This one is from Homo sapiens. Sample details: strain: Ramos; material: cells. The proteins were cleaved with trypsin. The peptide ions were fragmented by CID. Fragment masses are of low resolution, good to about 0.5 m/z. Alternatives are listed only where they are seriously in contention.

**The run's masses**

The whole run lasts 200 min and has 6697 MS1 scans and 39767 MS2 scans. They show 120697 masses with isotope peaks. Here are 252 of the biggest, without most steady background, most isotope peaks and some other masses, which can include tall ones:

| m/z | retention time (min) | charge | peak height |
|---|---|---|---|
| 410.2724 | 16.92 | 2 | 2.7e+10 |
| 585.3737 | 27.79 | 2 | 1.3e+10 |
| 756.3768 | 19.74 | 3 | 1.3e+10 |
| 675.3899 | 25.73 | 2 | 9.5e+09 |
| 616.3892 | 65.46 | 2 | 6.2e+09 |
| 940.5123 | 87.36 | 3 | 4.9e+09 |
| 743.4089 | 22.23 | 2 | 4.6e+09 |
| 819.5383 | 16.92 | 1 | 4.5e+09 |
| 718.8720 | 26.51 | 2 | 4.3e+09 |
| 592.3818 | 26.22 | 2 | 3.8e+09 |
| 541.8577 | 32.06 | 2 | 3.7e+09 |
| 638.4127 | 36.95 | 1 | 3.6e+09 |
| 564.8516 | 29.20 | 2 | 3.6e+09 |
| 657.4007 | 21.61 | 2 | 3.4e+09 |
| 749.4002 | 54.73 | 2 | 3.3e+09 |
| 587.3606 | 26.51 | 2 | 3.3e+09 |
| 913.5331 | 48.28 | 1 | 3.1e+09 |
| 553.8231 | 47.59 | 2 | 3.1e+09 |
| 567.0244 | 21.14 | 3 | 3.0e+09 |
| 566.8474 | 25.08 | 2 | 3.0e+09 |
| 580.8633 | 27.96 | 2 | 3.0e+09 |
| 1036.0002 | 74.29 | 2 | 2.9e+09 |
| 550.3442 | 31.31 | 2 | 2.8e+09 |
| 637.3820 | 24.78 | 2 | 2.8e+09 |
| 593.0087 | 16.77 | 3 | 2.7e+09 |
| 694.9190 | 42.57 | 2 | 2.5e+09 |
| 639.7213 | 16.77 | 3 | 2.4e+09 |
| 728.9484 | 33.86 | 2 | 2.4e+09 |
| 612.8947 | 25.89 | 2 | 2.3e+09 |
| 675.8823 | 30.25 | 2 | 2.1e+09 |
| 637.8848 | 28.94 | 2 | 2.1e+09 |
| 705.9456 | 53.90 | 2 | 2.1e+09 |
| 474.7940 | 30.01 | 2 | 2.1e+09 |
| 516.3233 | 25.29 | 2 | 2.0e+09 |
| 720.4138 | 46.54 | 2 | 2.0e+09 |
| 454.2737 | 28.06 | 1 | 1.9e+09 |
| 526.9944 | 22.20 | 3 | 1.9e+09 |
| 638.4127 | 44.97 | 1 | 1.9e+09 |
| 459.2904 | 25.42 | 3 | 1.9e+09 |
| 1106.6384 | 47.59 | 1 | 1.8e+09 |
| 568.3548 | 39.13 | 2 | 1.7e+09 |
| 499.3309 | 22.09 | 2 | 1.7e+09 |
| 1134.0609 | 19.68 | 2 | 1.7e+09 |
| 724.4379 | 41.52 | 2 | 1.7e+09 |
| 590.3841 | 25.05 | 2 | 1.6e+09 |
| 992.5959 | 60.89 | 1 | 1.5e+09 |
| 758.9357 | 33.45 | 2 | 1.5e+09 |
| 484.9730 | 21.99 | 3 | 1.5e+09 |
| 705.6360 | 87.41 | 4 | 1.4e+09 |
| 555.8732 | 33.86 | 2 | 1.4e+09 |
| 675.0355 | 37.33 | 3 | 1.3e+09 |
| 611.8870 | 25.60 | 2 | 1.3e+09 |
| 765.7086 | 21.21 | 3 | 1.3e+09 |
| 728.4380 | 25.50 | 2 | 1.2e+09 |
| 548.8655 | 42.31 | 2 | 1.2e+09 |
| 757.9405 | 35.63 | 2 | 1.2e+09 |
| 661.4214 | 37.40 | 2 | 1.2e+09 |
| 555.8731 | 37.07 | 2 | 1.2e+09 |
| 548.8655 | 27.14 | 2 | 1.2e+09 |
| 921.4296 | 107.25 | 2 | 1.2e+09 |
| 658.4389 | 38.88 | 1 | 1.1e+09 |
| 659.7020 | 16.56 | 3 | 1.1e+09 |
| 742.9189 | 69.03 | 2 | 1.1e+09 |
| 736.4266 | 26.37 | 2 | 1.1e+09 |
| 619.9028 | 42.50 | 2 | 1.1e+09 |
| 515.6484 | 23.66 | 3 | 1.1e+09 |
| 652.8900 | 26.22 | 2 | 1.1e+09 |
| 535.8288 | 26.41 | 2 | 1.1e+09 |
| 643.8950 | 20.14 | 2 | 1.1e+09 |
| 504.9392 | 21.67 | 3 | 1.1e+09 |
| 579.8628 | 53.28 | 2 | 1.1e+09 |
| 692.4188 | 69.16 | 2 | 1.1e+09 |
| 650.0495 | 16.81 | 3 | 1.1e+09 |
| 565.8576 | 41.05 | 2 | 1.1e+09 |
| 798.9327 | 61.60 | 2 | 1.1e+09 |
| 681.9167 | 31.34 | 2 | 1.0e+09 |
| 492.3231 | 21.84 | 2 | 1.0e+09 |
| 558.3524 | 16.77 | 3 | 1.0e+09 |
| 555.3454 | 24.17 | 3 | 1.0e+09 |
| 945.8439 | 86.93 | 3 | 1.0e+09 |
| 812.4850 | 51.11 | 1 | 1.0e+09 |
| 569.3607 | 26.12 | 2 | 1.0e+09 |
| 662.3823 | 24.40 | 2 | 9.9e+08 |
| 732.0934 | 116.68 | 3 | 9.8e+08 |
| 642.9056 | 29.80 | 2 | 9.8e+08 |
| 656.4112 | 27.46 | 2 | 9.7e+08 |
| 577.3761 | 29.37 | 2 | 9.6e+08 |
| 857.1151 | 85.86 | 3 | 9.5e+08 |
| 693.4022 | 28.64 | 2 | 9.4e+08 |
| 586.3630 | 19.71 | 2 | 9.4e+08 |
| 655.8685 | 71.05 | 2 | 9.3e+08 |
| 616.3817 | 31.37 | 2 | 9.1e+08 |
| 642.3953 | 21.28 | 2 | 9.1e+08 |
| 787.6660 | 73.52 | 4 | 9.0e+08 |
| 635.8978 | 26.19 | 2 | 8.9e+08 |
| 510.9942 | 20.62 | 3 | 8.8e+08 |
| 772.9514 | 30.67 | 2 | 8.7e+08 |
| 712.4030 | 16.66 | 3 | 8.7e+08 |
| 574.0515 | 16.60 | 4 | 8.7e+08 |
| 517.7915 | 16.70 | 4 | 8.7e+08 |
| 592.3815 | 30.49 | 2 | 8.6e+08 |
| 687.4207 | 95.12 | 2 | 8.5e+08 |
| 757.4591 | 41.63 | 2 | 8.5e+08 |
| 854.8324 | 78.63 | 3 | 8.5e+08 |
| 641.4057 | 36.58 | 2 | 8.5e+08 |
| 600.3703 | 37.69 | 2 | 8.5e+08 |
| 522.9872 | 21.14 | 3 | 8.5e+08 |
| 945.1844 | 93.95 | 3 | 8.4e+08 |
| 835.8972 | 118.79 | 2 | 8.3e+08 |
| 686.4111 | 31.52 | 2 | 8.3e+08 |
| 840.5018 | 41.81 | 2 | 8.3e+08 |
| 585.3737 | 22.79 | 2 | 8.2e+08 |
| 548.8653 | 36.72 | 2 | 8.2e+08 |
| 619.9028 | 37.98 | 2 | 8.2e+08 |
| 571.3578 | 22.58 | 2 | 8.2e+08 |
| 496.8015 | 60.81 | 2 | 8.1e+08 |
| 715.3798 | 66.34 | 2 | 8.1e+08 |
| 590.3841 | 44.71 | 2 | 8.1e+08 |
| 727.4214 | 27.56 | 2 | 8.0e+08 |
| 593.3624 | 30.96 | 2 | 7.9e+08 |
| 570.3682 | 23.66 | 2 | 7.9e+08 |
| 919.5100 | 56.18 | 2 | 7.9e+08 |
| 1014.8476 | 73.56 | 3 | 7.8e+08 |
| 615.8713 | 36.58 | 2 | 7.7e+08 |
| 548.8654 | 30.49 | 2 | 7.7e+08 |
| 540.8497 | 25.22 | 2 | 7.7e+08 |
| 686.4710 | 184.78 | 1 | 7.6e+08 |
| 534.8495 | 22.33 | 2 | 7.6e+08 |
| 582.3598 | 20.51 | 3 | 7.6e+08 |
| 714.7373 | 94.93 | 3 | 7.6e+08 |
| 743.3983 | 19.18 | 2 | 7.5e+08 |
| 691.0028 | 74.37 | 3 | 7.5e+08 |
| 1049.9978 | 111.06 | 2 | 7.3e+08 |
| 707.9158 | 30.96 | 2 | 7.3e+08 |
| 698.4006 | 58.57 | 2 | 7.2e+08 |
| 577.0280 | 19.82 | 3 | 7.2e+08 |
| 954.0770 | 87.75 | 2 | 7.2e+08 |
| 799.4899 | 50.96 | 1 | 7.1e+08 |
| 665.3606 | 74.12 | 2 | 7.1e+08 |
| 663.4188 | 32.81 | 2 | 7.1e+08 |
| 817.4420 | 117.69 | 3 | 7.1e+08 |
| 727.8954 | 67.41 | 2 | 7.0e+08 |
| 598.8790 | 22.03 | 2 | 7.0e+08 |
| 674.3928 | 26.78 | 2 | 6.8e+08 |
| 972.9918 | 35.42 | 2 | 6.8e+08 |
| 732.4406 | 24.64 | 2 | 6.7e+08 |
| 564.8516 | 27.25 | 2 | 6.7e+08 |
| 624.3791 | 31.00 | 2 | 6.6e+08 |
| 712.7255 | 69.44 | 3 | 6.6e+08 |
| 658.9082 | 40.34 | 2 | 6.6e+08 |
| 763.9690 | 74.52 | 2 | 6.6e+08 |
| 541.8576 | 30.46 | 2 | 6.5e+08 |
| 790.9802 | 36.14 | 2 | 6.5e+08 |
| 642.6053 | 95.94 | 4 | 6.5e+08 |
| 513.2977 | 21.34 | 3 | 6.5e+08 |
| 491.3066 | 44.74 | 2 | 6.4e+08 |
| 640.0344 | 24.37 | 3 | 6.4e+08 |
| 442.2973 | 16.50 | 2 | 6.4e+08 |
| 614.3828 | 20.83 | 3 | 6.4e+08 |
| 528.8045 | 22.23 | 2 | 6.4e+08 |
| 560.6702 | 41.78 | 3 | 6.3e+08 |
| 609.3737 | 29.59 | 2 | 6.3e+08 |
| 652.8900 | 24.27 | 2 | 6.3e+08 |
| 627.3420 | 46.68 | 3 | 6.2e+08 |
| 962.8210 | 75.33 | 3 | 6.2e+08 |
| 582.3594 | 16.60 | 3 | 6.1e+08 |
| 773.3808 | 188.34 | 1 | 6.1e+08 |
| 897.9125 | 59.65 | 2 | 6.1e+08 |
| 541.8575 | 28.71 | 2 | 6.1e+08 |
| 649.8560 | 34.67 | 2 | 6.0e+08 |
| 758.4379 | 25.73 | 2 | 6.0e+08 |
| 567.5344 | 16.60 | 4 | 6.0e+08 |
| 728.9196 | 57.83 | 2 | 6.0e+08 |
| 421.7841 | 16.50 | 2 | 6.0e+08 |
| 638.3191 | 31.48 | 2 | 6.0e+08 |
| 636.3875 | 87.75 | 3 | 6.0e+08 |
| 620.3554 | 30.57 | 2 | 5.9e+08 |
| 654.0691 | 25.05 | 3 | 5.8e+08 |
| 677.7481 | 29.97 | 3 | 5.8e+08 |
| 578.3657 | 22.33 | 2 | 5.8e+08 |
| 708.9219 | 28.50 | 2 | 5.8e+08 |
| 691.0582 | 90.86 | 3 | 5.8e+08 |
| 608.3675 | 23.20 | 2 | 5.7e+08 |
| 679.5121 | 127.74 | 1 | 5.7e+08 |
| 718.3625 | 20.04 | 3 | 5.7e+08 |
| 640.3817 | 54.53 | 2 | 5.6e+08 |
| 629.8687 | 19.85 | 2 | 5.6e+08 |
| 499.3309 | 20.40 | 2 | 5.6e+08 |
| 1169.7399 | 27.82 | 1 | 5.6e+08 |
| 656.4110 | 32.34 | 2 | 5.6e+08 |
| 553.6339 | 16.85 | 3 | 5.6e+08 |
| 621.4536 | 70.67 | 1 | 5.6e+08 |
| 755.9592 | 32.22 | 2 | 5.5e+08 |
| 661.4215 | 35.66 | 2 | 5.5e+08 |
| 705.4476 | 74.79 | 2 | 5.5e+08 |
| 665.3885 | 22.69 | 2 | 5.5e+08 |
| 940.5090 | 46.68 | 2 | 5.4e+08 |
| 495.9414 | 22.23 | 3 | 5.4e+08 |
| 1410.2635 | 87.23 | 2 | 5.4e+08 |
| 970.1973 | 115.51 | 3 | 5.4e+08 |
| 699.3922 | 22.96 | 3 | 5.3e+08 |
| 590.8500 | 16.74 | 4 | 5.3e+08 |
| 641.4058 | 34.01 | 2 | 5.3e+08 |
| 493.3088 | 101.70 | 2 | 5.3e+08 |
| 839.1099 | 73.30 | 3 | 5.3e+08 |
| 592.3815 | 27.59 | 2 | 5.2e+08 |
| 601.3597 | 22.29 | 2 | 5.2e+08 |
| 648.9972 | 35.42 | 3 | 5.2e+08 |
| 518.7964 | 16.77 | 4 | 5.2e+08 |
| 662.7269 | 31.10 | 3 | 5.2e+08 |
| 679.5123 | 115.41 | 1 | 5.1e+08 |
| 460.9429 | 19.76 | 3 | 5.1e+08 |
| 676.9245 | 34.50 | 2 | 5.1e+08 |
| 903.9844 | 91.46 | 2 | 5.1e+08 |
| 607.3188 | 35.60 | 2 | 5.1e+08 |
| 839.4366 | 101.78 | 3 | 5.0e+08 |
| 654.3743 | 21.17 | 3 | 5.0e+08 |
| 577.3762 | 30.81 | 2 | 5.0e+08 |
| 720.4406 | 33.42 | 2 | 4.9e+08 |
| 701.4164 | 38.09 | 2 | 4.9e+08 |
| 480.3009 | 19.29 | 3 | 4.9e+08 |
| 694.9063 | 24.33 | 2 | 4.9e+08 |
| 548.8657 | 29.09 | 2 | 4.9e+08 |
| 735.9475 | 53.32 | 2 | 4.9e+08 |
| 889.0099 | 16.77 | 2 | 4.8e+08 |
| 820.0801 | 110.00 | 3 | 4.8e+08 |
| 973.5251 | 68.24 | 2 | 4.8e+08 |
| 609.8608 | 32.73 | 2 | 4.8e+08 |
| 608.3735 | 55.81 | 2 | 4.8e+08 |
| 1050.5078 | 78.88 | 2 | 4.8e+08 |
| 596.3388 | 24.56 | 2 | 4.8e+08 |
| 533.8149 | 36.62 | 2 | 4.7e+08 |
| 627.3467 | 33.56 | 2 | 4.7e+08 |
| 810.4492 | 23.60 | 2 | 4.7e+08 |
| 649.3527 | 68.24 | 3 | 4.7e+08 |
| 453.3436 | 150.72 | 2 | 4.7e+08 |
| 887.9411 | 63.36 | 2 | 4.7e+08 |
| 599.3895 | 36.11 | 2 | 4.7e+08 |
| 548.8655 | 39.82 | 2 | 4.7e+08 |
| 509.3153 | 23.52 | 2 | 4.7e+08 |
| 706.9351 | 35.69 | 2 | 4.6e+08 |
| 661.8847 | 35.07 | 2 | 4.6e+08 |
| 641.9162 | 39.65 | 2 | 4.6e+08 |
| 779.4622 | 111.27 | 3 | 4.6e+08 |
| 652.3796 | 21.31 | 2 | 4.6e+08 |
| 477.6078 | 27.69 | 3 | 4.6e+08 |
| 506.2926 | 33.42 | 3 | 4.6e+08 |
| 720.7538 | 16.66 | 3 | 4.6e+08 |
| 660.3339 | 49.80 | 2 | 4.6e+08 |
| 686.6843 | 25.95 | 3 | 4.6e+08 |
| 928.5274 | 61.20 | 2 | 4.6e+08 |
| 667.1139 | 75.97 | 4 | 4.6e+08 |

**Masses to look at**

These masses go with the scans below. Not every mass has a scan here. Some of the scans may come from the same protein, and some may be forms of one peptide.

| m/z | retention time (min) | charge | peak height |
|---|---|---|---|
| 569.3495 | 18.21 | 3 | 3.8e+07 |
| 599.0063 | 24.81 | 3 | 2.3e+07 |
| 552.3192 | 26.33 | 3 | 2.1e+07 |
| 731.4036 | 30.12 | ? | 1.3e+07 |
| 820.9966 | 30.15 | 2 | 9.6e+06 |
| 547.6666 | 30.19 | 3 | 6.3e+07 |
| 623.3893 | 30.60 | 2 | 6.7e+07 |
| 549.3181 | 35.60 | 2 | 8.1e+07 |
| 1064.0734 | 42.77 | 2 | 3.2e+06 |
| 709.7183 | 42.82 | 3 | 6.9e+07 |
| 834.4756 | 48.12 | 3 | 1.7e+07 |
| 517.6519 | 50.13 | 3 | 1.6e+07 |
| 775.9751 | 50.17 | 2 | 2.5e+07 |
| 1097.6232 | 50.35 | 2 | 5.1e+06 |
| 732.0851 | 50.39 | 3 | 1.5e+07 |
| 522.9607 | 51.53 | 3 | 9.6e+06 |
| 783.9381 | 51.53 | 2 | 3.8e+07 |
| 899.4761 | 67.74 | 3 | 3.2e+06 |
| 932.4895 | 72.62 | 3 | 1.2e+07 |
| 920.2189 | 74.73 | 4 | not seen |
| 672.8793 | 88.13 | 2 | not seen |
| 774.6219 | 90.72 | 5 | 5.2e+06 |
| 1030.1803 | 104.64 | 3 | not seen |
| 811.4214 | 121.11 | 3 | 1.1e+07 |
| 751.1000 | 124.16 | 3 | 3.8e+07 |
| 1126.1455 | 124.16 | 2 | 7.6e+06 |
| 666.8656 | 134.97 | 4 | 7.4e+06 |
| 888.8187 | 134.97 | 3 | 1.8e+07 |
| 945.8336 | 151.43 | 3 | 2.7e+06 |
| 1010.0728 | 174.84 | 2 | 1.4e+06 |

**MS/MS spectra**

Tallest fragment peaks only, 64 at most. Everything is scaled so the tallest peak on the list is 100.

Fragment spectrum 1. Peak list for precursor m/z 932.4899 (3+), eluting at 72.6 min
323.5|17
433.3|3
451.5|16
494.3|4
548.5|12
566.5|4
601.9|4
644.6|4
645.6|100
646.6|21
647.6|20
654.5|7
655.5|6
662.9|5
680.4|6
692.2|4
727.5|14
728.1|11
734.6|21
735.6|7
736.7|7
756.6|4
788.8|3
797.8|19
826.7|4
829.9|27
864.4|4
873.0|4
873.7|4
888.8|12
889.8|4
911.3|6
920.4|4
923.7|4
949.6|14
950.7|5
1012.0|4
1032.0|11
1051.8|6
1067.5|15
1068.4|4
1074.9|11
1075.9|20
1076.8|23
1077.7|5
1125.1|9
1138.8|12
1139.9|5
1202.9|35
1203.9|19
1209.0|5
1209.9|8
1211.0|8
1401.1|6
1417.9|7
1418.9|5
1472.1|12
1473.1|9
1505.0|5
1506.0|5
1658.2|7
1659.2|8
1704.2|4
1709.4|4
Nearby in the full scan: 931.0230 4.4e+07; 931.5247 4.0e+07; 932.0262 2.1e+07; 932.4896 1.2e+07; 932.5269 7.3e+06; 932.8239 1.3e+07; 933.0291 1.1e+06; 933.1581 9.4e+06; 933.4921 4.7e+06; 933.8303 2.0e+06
Peak annotations:
451.5	y1
548.5	y2
645.6	y3
323.5	y3++
888.8	y5
1051.8	y6
1138.8	y7
797.8	y11++
1032.0	y15++
433.3	b1
734.6	b4
1202.9	b8
1401.1	b10
1472.1	b11
1658.2	b12
829.9	b12++
756.6	y4-NH3
788.8	y11-H2O++
1704.2	y12-H2O
692.2	b10-H2O++
727.5	b11-H2O++
864.4	b13-H2O++
1067.5	b16-H2O++
1074.9	b7 or y16++
646.6	y3 isotope
735.6	b4 isotope
889.8	y5 isotope
1139.9	y7 isotope
1203.9	b8 isotope
1473.1	b11 isotope
1659.2	b12 isotope
Match: (tmtpro)-QTLSPDQQPTAWSYDQPPK(tmtpro)
Match confidence: almost certain

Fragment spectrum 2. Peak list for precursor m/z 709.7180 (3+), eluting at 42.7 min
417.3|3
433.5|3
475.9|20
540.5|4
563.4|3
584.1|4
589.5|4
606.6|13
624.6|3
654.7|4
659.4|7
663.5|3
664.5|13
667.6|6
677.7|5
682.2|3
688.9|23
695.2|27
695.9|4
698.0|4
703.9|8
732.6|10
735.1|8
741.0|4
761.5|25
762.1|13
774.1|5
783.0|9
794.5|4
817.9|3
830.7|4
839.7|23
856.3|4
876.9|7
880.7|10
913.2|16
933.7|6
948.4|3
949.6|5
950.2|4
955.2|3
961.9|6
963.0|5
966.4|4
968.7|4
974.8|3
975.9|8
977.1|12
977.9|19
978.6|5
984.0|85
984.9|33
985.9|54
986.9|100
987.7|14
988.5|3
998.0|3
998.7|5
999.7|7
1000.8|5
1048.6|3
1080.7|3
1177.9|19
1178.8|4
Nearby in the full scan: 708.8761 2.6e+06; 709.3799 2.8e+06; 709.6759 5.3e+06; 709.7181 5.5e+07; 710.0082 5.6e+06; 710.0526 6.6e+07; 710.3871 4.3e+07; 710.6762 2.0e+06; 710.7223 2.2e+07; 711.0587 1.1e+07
Peak annotations:
563.4	y4
664.5	y5
880.7	y7
1080.7	y9
1177.9	y10
667.6	y11++
761.5	y13++
876.9	y15++
606.6	b3
794.5	b5
475.9	b6++
624.6	b9++
732.6	b11++
783.0	b12++
839.7	b13++
913.2	b14++
977.1	b15++
933.7	b6-NH3
1178.8	y10 isotope
Match: (tmtpro)-ATETSRPSLSETLFQR
Match confidence: almost certain

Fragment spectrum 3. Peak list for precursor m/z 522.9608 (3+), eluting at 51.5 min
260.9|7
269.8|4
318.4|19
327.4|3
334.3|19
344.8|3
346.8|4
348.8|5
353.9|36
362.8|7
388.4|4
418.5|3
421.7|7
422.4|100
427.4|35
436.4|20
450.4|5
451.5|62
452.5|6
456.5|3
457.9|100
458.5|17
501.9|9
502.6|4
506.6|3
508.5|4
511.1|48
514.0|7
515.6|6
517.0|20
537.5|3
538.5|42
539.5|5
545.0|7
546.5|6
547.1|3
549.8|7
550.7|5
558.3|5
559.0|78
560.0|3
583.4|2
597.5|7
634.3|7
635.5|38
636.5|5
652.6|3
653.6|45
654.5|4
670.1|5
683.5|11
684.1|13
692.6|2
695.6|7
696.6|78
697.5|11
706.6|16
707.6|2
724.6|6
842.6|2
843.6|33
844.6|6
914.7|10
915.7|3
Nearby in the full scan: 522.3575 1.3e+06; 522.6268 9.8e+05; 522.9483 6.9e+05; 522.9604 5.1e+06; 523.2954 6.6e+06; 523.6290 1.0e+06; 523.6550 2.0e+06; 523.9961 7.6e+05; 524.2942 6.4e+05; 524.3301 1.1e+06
Peak annotations:
451.5	y1
538.5	y2
653.6	y3
724.6	y4
362.8	y4++
436.4	y5++
597.5	b2
696.6	b3
843.6	b4
422.4	b4++
914.7	b5
457.9	b5++
559.0	b7++
635.5	y3-H2O
706.6	y4-H2O
517.0	p-H2O+++
452.5	y1 isotope
539.5	y2 isotope
654.5	y3 isotope
697.5	b3 isotope
844.6	b4 isotope
915.7	b5 isotope
Match: (tmtpro)-EYVFADSK(tmtpro)
Match confidence: almost certain

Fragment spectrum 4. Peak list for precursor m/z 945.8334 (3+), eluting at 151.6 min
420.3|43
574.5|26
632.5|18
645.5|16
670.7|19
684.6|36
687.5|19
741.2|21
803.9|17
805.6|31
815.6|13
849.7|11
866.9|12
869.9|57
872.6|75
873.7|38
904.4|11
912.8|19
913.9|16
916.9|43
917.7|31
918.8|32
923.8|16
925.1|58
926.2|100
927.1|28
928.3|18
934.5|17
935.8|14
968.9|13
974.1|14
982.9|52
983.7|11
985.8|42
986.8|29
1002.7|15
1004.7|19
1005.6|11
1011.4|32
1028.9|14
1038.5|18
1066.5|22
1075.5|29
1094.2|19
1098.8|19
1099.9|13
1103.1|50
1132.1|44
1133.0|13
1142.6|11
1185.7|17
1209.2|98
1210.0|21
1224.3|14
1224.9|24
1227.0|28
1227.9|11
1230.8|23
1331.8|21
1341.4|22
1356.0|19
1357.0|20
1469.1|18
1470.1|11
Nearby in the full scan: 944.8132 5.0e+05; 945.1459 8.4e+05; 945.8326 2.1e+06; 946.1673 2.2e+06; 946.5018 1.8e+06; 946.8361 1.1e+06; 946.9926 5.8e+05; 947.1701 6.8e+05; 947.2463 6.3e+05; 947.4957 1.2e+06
Peak annotations:
574.5	y5
687.5	y6
815.6	y7
872.6	y8
985.8	y9
1098.8	y10
1227.0	y11
1356.0	y12
1469.1	y13
803.9	y14++
916.9	y16++
1038.5	y19++
420.3	b1
632.5	b3
1004.7	b7
1230.8	b9
684.6	b10++
741.2	b11++
805.6	b12++
869.9	b13++
926.2	b14++
982.9	b15++
1011.4	b16++
1075.5	b17++
1224.3	b20++
873.7	y8 isotope
986.8	y9 isotope
1005.6	b7 isotope
1099.9	y10 isotope
1227.9	y11 isotope
1357.0	y12 isotope
1470.1	y13 isotope
Match: (tmtpro)-DPDEGVSPEHLEQLLGQLGQTLR
Match confidence: almost certain

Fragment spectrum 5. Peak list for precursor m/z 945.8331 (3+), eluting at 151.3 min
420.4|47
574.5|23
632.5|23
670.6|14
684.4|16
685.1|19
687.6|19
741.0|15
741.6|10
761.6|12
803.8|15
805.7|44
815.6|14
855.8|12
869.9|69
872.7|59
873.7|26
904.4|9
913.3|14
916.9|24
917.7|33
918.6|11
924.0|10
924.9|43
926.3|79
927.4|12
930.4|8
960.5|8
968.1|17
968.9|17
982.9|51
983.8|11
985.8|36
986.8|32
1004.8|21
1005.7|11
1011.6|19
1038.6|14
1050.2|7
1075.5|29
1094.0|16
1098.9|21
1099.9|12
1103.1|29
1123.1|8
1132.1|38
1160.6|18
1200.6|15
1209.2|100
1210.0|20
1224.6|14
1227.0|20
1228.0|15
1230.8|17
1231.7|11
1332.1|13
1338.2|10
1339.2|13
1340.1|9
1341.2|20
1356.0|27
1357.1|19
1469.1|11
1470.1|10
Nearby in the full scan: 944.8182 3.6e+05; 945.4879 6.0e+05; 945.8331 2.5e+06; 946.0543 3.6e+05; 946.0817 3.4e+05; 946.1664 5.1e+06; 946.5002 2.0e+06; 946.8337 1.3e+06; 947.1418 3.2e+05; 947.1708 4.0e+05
Same precursor as scan 4 and at about the same time. Shared peaks include that scan's y8, y9, y10, y11, y12, y13, y14++ and y16++.
Peak annotations:
574.5	y5
687.6	y6
815.6	y7
872.7	y8
985.8	y9
1098.9	y10
1227.0	y11
1356.0	y12
1469.1	y13
803.8	y14++
916.9	y16++
960.5	y17++
1103.1	y20++
420.4	b1
632.5	b3
761.6	b4
917.7	b6
1004.8	b7
1230.8	b9
741.0	b11++
805.7	b12++
869.9	b13++
926.3	b14++
982.9	b15++
1075.5	b17++
1224.6	b20++
670.6	y6-NH3
1123.1	b18-H2O++
873.7	y8 isotope
918.6	b6 isotope
1005.7	b7 isotope
1099.9	y10 isotope
1228.0	y11 isotope
1231.7	b9 isotope
1357.1	y12 isotope
1470.1	y13 isotope
Match: (tmtpro)-DPDEGVSPEHLEQLLGQLGQTLR
Match confidence: almost certain

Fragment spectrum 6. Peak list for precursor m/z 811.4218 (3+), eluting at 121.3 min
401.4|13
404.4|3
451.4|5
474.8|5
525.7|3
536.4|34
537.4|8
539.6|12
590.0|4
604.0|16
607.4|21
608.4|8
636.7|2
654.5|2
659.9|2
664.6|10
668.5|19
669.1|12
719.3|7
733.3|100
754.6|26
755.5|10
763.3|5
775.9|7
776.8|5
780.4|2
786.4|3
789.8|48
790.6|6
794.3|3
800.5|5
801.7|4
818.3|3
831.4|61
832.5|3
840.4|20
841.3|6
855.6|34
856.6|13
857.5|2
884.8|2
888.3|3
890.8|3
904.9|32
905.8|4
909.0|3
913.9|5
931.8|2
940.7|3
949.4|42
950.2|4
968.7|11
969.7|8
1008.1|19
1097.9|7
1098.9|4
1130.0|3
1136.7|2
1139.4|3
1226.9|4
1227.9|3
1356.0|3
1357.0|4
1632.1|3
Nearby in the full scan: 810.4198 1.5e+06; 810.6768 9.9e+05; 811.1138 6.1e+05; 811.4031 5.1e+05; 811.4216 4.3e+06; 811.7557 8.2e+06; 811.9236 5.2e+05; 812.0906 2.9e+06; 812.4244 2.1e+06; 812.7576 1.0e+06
Peak annotations:
536.4	y4
607.4	y5
754.6	y6
855.6	y7
968.7	y8
1097.9	y9
1226.9	y10
1356.0	y11
404.4	b1
664.6	b3
801.7	b4
401.4	b4++
539.6	b6++
604.0	b7++
668.5	b8++
733.3	b9++
789.8	b10++
840.4	b11++
949.4	b13++
904.9	b12-H2O++
636.7	a3
537.4	y4 isotope
608.4	y5 isotope
755.5	y6 isotope
856.6	y7 isotope
969.7	y8 isotope
1098.9	y9 isotope
1227.9	y10 isotope
Match: (tmtpro)-VFLHFEEEEITFAPTYR
Match confidence: almost certain

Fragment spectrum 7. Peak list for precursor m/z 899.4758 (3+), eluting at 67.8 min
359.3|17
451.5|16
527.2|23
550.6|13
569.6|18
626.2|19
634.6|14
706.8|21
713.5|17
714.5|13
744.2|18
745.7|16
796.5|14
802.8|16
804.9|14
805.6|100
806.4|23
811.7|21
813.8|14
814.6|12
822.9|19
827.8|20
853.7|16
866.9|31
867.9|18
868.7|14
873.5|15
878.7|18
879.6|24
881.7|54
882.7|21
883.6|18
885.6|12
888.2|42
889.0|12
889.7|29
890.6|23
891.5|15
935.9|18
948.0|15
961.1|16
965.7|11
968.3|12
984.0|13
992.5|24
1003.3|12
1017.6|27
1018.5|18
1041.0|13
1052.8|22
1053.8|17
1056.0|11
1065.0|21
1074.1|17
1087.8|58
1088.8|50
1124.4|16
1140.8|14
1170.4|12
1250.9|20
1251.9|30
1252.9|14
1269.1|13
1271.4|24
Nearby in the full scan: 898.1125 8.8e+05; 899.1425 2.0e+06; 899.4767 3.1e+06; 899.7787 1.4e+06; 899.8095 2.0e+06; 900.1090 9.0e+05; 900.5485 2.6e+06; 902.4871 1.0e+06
Peak annotations: -
Match: not identified

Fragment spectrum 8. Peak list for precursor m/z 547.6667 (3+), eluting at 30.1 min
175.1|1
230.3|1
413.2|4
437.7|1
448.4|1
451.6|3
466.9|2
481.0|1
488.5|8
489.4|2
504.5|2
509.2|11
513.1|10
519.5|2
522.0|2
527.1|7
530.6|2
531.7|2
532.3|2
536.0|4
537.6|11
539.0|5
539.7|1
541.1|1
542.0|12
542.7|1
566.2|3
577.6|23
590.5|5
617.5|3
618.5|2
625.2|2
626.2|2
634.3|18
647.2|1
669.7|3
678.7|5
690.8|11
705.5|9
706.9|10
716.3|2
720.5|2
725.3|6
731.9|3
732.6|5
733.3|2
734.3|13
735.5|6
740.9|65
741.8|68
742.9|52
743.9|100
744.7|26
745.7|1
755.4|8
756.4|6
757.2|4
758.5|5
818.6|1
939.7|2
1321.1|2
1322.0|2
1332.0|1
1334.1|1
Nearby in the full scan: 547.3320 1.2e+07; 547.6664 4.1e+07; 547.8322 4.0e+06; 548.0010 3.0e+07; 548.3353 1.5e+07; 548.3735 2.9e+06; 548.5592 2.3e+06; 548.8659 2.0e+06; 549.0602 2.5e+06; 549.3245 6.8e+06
Peak annotations:
488.5	y4
617.5	y5
513.1	b4++
577.6	b5++
634.3	b6++
690.8	b7++
734.3	b8++
542.0	p-H2O+++
489.4	y4 isotope
Match: (tmtpro)-SK(tmtpro)AEELLSR
Match confidence: highly likely

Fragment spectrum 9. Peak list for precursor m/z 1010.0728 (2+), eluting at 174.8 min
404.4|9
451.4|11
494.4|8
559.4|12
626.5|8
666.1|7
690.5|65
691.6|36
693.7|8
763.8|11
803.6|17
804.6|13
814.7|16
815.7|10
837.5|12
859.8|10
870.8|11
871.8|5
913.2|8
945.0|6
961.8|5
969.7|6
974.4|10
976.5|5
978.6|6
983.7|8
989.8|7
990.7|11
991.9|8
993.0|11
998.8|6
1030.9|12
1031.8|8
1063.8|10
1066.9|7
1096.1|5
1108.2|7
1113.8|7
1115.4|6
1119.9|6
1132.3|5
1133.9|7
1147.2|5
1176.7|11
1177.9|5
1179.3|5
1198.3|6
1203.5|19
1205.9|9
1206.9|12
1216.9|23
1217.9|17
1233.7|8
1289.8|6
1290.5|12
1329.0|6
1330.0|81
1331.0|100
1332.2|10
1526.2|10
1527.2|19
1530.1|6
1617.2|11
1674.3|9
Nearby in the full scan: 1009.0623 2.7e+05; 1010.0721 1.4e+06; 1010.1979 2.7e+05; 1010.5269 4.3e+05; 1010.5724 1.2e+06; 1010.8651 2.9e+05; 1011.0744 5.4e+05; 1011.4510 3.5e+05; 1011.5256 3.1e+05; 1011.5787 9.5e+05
Peak annotations:
494.4	y4
690.5	y6
803.6	y7
989.8	y9
1205.9	y11
404.4	b1
814.7	b5
1030.9	b7
1216.9	b9
1330.0	b10
1526.2	b12
691.6	y6 isotope
815.7	b5 isotope
1031.8	b7 isotope
1217.9	b9 isotope
Match: (tmtpro)-VSPLLSEGELPVFSQL
Match confidence: highly likely

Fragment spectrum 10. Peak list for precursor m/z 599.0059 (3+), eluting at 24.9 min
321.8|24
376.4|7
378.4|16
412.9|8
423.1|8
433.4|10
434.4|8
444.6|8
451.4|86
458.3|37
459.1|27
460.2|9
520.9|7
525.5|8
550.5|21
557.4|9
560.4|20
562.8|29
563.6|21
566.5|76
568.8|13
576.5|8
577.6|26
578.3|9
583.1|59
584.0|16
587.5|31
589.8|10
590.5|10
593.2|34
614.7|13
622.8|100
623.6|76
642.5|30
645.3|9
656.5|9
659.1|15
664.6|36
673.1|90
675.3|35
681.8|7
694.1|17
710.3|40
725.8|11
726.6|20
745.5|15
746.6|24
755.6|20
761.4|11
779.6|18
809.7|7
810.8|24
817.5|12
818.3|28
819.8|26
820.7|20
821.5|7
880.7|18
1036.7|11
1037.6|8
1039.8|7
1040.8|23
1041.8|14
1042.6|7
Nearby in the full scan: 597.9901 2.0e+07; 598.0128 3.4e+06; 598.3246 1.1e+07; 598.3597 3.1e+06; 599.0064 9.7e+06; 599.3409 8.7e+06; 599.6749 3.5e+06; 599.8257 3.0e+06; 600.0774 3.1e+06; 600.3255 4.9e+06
Peak annotations:
451.4	y1
550.5	y2
664.6	y3
779.6	y4
880.7	y5
1040.8	y6
520.9	y6++
577.6	y7++
642.5	b3
755.6	b4
378.4	b4++
458.3	b5++
566.5	b7++
673.1	b9++
433.4	y1-H2O
557.4	b7-H2O++
593.2	p-H2O+++
1041.8	y6 isotope
Match: (tmtpro)-ISHIC(cam)TDNVK(tmtpro)
Match confidence: almost certain

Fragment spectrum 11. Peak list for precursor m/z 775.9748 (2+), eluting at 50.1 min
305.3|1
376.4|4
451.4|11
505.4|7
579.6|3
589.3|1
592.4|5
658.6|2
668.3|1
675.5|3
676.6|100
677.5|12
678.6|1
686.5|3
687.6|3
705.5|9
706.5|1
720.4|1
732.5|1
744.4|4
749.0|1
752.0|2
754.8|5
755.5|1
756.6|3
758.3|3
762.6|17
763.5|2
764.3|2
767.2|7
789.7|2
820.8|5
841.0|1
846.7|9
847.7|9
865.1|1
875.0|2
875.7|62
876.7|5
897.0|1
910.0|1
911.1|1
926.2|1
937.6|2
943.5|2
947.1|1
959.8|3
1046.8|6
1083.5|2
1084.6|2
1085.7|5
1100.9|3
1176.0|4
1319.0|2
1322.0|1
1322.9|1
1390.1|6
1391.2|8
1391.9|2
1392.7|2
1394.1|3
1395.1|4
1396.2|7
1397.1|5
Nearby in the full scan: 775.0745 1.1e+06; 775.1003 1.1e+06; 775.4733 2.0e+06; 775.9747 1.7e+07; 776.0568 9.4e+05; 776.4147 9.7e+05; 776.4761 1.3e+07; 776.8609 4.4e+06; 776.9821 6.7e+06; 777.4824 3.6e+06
Peak annotations:
451.4	y1
579.6	y2
676.6	y3
846.7	y5
959.8	y6
1046.8	y7
1176.0	y8
376.4	b1
505.4	b2
592.4	b3
705.5	b4
762.6	b5
875.7	b6
1100.9	b8
687.6	b4-H2O
744.4	b5-H2O
767.2	p-H2O++
677.5	y3 isotope
706.5	b4 isotope
763.5	b5 isotope
876.7	b6 isotope
Match: (tmtpro)-AESLGIPQK(tmtpro)
Match confidence: almost certain

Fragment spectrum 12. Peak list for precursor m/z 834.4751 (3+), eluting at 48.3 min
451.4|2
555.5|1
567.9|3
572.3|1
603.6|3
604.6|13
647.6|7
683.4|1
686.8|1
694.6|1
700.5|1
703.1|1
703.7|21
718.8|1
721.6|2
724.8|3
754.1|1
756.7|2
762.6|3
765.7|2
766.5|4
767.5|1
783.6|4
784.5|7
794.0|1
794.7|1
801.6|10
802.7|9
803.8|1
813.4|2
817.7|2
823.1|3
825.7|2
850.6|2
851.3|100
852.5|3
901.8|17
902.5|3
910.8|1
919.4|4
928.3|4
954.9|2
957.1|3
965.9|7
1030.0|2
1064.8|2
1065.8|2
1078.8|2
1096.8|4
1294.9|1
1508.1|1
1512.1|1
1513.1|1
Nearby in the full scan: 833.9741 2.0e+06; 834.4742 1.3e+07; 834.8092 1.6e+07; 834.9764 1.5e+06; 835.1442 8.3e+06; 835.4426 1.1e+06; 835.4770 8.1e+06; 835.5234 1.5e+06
Peak annotations:
647.6	y3
604.6	y8++
703.7	y10++
851.3	y13++
567.9	y13+++
901.8	y14++
965.9	y15++
762.6	y18+++
801.6	b7
1096.8	b10
823.1	b15++
928.3	b17++
783.6	b7-H2O
784.5	b7-NH3
919.4	b17-H2O++
Match: SEINQQTPPTPTPRPPLPVK(tmtpro)
Match confidence: almost certain

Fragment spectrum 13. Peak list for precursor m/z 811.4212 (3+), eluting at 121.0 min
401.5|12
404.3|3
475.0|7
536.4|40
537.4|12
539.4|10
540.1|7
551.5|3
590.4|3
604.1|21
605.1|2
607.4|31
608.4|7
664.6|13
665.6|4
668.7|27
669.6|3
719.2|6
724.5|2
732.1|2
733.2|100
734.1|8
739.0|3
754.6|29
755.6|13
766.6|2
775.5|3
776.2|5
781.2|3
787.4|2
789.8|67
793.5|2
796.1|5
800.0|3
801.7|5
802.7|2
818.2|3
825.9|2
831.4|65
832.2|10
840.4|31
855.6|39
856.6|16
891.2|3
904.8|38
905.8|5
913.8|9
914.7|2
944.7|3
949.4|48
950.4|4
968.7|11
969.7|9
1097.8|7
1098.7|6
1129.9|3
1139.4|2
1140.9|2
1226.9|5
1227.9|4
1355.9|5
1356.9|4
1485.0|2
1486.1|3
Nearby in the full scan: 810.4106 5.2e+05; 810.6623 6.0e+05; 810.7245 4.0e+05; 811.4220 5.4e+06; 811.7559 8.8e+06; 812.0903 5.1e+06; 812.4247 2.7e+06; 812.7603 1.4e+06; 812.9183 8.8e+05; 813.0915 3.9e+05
Same precursor as scan 6 and at about the same time. Shared peaks include that scan's y4, y5, y6, y7, y8, y9, y10 and y11.
Peak annotations:
536.4	y4
607.4	y5
754.6	y6
855.6	y7
968.7	y8
1097.8	y9
1226.9	y10
1355.9	y11
404.3	b1
551.5	b2
664.6	b3
801.7	b4
401.5	b4++
475.0	b5++
539.4	b6++
604.1	b7++
668.7	b8++
733.2	b9++
789.8	b10++
840.4	b11++
913.8	b12++
949.4	b13++
1129.9	b16++
831.4	b11-H2O++
904.8	b12-H2O++
537.4	y4 isotope
608.4	y5 isotope
665.6	b3 isotope
755.6	y6 isotope
802.7	b4 isotope
856.6	y7 isotope
969.7	y8 isotope
1098.7	y9 isotope
1227.9	y10 isotope
1356.9	y11 isotope
Match: (tmtpro)-VFLHFEEEEITFAPTYR
Match confidence: almost certain

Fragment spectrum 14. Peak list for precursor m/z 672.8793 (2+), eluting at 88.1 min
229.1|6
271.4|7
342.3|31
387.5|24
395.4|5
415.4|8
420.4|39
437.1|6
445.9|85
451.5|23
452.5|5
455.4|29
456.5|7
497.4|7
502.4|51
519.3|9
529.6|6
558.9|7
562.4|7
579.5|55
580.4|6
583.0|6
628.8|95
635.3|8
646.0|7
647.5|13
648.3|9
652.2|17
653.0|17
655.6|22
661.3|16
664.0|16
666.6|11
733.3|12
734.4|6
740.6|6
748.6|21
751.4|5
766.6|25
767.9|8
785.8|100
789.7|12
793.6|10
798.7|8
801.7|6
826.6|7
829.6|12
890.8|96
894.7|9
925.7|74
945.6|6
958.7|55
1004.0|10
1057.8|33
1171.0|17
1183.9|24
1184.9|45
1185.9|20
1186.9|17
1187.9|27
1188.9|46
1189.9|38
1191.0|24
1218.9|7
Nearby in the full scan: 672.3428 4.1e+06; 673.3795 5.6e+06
Peak annotations:
387.5	y3
826.6	y6
925.7	y7
420.4	b1
666.6	b3
829.6	b4
958.7	b5
1057.8	b6
271.4	y2-NH3
801.7	a4
664.0	p-H2O++
Match: (tmtpro)-DVFYEVLR
Match confidence: almost certain

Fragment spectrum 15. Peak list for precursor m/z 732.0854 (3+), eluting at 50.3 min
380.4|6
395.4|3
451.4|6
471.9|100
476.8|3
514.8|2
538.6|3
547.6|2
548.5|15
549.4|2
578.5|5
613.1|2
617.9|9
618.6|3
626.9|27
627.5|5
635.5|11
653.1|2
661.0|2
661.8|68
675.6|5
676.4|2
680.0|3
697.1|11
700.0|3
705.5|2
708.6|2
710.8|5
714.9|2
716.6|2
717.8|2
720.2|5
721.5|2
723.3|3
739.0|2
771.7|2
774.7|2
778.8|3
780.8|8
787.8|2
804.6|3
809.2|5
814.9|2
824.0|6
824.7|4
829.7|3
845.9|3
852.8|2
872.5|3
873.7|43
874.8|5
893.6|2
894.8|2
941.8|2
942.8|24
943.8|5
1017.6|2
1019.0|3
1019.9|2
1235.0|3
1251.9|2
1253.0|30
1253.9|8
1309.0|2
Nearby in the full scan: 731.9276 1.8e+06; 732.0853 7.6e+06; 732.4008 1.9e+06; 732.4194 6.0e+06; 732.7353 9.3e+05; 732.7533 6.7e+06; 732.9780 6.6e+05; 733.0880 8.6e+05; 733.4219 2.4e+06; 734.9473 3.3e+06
Peak annotations:
548.5	y2
635.5	y3
845.9	y5
942.8	y6
471.9	y6++
613.1	y9++
661.8	y10++
809.2	y13++
578.5	b3
675.6	b4
873.7	b6
1253.0	b10
626.9	b10++
617.9	b10-H2O++
549.4	y2 isotope
874.8	b6 isotope
943.8	y6 isotope
1253.9	b10 isotope
Match: (tmtpro)-GESPPTPPGQPPISPK(tmtpro)
Match confidence: almost certain

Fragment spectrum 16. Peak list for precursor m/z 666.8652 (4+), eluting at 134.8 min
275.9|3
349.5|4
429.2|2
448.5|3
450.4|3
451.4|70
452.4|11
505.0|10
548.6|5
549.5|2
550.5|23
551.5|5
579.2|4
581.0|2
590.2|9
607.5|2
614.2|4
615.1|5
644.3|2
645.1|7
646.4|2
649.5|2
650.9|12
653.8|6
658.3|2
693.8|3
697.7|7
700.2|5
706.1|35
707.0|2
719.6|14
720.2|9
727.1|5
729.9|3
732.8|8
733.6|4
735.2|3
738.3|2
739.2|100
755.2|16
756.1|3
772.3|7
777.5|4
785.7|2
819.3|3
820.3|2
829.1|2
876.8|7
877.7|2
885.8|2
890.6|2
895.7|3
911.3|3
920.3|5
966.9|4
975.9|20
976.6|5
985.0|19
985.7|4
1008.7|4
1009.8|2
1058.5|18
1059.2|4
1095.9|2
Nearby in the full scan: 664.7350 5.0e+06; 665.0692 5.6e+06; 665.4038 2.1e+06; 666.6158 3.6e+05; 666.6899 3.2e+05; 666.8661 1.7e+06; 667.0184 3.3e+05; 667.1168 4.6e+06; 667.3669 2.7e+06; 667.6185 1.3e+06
Peak annotations:
451.4	y1
550.5	y2
697.7	y3
735.2	y10++
785.7	y11++
829.1	y12++
885.8	y13++
732.8	b4
1008.7	b6
505.0	b6++
1095.9	b7
719.6	b10++
755.2	b11++
819.3	b12++
920.3	b14++
985.0	b15++
1058.5	b16++
975.9	b15-H2O++
452.4	y1 isotope
551.5	y2 isotope
1009.8	b6 isotope
Match: (tmtpro)-AIQDYLSTQLAQDSEFVK(tmtpro)
Match confidence: almost certain

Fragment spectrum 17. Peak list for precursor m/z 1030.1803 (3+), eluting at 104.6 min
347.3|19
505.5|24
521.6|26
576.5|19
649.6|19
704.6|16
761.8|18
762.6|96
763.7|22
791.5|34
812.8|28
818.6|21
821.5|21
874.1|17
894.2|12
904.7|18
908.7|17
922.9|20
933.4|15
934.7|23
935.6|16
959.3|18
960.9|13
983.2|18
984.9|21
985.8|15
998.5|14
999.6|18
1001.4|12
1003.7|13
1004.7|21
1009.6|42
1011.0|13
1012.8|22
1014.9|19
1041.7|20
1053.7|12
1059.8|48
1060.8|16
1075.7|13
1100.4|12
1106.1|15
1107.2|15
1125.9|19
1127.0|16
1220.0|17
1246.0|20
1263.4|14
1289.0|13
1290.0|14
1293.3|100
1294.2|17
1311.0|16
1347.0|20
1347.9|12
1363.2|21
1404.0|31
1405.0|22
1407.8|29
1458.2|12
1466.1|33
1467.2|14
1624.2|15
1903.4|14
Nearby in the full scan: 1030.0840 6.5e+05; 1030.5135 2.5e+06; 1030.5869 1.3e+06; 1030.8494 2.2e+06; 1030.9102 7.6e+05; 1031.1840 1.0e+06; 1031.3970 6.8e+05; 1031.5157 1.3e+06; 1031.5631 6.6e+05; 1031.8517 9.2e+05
Peak annotations:
347.3	y3
505.5	y5
576.5	y6
704.6	y7
791.5	y8
904.7	y9
1347.0	y13
1404.0	y14
812.8	y16++
894.2	y17++
922.9	y18++
649.6	b4
762.6	b5
960.9	b7
1059.8	b8
1246.0	b10
1466.1	b12
1041.7	b8-H2O
763.7	b5 isotope
1060.8	b8 isotope
1347.9	y13 isotope
1405.0	y14 isotope
1467.2	b12 isotope
Match: (tmtpro)-AAAMLPTVGEGYGYGPESELSQASAATR
Match confidence: almost certain

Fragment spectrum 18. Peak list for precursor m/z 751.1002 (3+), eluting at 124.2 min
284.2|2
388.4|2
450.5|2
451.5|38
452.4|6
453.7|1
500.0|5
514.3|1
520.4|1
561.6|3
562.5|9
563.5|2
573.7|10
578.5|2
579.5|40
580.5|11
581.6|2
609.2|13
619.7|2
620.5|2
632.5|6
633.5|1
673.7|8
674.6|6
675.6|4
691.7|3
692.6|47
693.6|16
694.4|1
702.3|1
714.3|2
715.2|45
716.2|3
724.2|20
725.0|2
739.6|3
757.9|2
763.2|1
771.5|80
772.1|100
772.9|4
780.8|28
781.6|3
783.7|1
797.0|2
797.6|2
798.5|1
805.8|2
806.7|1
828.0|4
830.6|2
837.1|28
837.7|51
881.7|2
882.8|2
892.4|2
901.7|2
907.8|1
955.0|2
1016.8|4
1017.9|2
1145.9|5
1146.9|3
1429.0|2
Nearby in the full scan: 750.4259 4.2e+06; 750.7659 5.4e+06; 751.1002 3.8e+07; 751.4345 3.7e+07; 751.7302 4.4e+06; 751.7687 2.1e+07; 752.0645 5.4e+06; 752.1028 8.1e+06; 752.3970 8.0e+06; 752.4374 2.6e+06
Peak annotations:
451.5	y1
579.5	y2
692.6	y3
805.8	y4
632.5	b3
830.6	b5
1016.8	b6
1145.9	b7
573.7	b7++
609.2	b8++
673.7	b9++
724.2	b10++
780.8	b11++
837.1	b12++
561.6	y2-H2O
562.5	y2-NH3
715.2	b10-H2O++
771.5	b11-H2O++
828.0	b12-H2O++
452.4	y1 isotope
563.5	y2-NH3 isotope
580.5	y2 isotope
633.5	b3 isotope
693.6	y3 isotope
806.7	y4 isotope
1017.9	b6 isotope
1146.9	b7 isotope
Match: (tmtpro)-VDLPTWEAETIIQK(tmtpro)
Match confidence: almost certain

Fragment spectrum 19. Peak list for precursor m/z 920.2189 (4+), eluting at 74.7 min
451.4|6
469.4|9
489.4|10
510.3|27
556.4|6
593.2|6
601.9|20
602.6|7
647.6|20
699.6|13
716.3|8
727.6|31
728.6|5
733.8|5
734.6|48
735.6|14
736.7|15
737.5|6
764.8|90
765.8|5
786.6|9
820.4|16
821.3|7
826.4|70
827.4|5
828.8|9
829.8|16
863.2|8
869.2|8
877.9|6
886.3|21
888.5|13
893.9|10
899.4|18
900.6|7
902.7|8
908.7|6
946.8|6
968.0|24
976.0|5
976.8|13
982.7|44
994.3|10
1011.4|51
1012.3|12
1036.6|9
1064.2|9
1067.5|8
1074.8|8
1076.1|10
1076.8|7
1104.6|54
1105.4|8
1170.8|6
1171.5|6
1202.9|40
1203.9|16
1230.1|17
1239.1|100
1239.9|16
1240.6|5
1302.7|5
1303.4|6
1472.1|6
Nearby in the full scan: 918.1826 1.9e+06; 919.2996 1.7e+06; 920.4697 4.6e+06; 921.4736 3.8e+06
Compared with scan 1, the neutral mass is about 882.40 Da heavier. Recurring here: that scan's b4, b8, b11 and b12++. Shifted by that mass, divided by the ion's charge: that scan's y3++ to 764.8 (y11++ here).
Peak annotations:
489.4	y4
602.6	y5
699.6	y6
786.6	y7
451.4	y8++
716.3	y10++
764.8	y11++
828.8	y12++
886.3	y13++
968.0	y14++
826.4	y19+++
1302.7	y20++
869.2	y20+++
647.6	b3
734.6	b4
946.8	b6
1074.8	b7
1202.9	b8
1472.1	b11
829.8	b12++
1076.1	b16++
736.7	y16+++ or b11++
1011.4	y15++ or y24+++
735.6	b4 isotope
1203.9	b8 isotope
Match: (tmtpro)-QTLSPDQQPTAWSYDQPPK(tmtpro)DSPLGPC(cam)R
Match confidence: almost certain

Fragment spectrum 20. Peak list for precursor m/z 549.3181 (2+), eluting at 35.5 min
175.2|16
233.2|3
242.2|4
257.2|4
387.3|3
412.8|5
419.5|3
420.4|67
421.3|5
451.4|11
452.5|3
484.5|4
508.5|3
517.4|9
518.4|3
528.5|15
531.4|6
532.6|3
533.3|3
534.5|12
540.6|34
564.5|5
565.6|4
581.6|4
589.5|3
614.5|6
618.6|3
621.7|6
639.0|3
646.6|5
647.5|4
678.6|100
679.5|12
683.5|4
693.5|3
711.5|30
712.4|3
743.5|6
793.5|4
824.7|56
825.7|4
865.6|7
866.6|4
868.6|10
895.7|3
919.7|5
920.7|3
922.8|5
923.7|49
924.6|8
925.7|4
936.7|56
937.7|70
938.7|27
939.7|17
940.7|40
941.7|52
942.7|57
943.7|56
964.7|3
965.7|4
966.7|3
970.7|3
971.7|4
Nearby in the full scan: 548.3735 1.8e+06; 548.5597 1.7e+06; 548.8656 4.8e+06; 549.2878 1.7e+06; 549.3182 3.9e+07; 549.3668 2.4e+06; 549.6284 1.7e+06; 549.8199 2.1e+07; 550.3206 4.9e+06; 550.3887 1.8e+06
Peak annotations:
175.2	y1
387.3	y3
534.5	y4
678.6	y6
420.4	b1
564.5	b3
711.5	b4
824.7	b5
923.7	b6
517.4	y4-NH3
693.5	b4-H2O
683.5	a4
540.6	p-H2O++
421.3	b1 isotope
518.4	y4-NH3 isotope
679.5	y6 isotope
712.4	b4 isotope
825.7	b5 isotope
924.6	b6 isotope
Match: (tmtpro)-DGSFLVR
Match confidence: highly likely

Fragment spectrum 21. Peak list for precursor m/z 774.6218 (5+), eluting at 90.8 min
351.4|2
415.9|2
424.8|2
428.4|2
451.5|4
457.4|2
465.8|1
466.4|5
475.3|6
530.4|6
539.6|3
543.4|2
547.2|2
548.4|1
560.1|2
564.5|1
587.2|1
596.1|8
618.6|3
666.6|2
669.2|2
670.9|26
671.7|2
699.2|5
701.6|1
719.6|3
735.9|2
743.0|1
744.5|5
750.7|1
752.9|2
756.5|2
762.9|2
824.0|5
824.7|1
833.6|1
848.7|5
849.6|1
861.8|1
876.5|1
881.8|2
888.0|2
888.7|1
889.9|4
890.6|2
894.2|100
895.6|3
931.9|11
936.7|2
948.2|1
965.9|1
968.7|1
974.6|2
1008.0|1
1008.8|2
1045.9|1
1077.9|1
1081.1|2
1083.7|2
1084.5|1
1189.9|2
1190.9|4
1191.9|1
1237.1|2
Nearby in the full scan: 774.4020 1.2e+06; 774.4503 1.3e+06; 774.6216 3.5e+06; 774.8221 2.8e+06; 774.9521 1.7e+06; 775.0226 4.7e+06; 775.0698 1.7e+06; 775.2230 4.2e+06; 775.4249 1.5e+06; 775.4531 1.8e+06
Peak annotations:
451.5	y1
894.2	y21+++
931.9	y22+++
974.6	y23+++
618.6	b3
719.6	b4
848.7	b5
1190.9	b8
849.6	b5 isotope
1191.9	b8 isotope
Match: (tmtpro)-LEATETQLPIYTPLTHHGELTGHFQGEIK(tmtpro)
Match confidence: highly likely

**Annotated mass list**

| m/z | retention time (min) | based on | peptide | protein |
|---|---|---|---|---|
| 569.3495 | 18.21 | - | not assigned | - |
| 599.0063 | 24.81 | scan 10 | (tmtpro)-ISHIC(cam)TDNVK(tmtpro) | INPP5D |
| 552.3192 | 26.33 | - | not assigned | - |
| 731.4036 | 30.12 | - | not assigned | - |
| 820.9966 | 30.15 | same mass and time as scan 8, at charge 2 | (tmtpro)-SK(tmtpro)AEELLSR | INPP5D |
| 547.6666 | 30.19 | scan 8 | (tmtpro)-SK(tmtpro)AEELLSR | INPP5D |
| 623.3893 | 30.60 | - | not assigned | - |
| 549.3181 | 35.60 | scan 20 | (tmtpro)-DGSFLVR | INPP5D (or a close relative) |
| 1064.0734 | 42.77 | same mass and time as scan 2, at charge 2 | (tmtpro)-ATETSRPSLSETLFQR | INPP5D |
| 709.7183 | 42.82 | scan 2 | (tmtpro)-ATETSRPSLSETLFQR | INPP5D |
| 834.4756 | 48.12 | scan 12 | SEINQQTPPTPTPRPPLPVK(tmtpro) | INPP5D |
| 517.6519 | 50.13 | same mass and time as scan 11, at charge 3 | (tmtpro)-AESLGIPQK(tmtpro) | INPP5D |
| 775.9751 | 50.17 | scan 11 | (tmtpro)-AESLGIPQK(tmtpro) | INPP5D |
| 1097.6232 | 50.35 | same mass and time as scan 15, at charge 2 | (tmtpro)-GESPPTPPGQPPISPK(tmtpro) | INPP5D |
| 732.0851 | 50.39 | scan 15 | (tmtpro)-GESPPTPPGQPPISPK(tmtpro) | INPP5D |
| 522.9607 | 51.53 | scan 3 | (tmtpro)-EYVFADSK(tmtpro) | INPP5D |
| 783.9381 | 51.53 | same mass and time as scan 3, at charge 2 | (tmtpro)-EYVFADSK(tmtpro) | INPP5D |
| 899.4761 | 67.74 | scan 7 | not assigned | - |
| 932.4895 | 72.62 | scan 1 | (tmtpro)-QTLSPDQQPTAWSYDQPPK(tmtpro) | INPP5D |
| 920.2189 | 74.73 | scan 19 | (tmtpro)-QTLSPDQQPTAWSYDQPPK(tmtpro)DSPLGPC(cam)R | INPP5D |
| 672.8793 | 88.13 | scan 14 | (tmtpro)-DVFYEVLR | CDAN1 |
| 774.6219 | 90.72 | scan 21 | (tmtpro)-LEATETQLPIYTPLTHHGELTGHFQGEIK(tmtpro) | INPP5D |
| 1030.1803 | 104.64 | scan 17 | (tmtpro)-AAAMLPTVGEGYGYGPESELSQASAATR | RBM4B |
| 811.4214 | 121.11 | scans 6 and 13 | (tmtpro)-VFLHFEEEEITFAPTYR | INPP5D |
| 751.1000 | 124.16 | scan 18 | (tmtpro)-VDLPTWEAETIIQK(tmtpro) | INPP5D |
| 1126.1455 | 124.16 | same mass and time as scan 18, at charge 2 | (tmtpro)-VDLPTWEAETIIQK(tmtpro) | INPP5D |
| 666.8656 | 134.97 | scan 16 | (tmtpro)-AIQDYLSTQLAQDSEFVK(tmtpro) | INPP5D |
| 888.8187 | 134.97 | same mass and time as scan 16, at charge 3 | (tmtpro)-AIQDYLSTQLAQDSEFVK(tmtpro) | INPP5D |
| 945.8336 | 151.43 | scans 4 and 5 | (tmtpro)-DPDEGVSPEHLEQLLGQLGQTLR | CDAN1 |
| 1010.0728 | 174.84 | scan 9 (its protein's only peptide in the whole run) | (tmtpro)-VSPLLSEGELPVFSQL | ZNF414 (rests on one peptide) |

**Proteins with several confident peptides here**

- Scans 1, 2, 3, 6, 8, 10, 11, 12, 13, 15, 16, 18, 19, 20 and 21: 14 peptides of Phosphatidylinositol 3,4,5-trisphosphate 5-phosphatase 1 (INPP5D, Q92835). These scans cover residues 13-21, 25-31, 152-167, 183-200, 305-313, 372-379, 502-511, 592-605, 629-645, 824-852, 931-973 and 1127-1146 of its 1189 residues. 1 of the peptides could also come from a close relative.
- Scans 4, 5 and 14: 2 peptides of Codanin-1 (CDAN1, Q8IWY9). These scans cover residues 457-464 and 1043-1065 of its 1227 residues.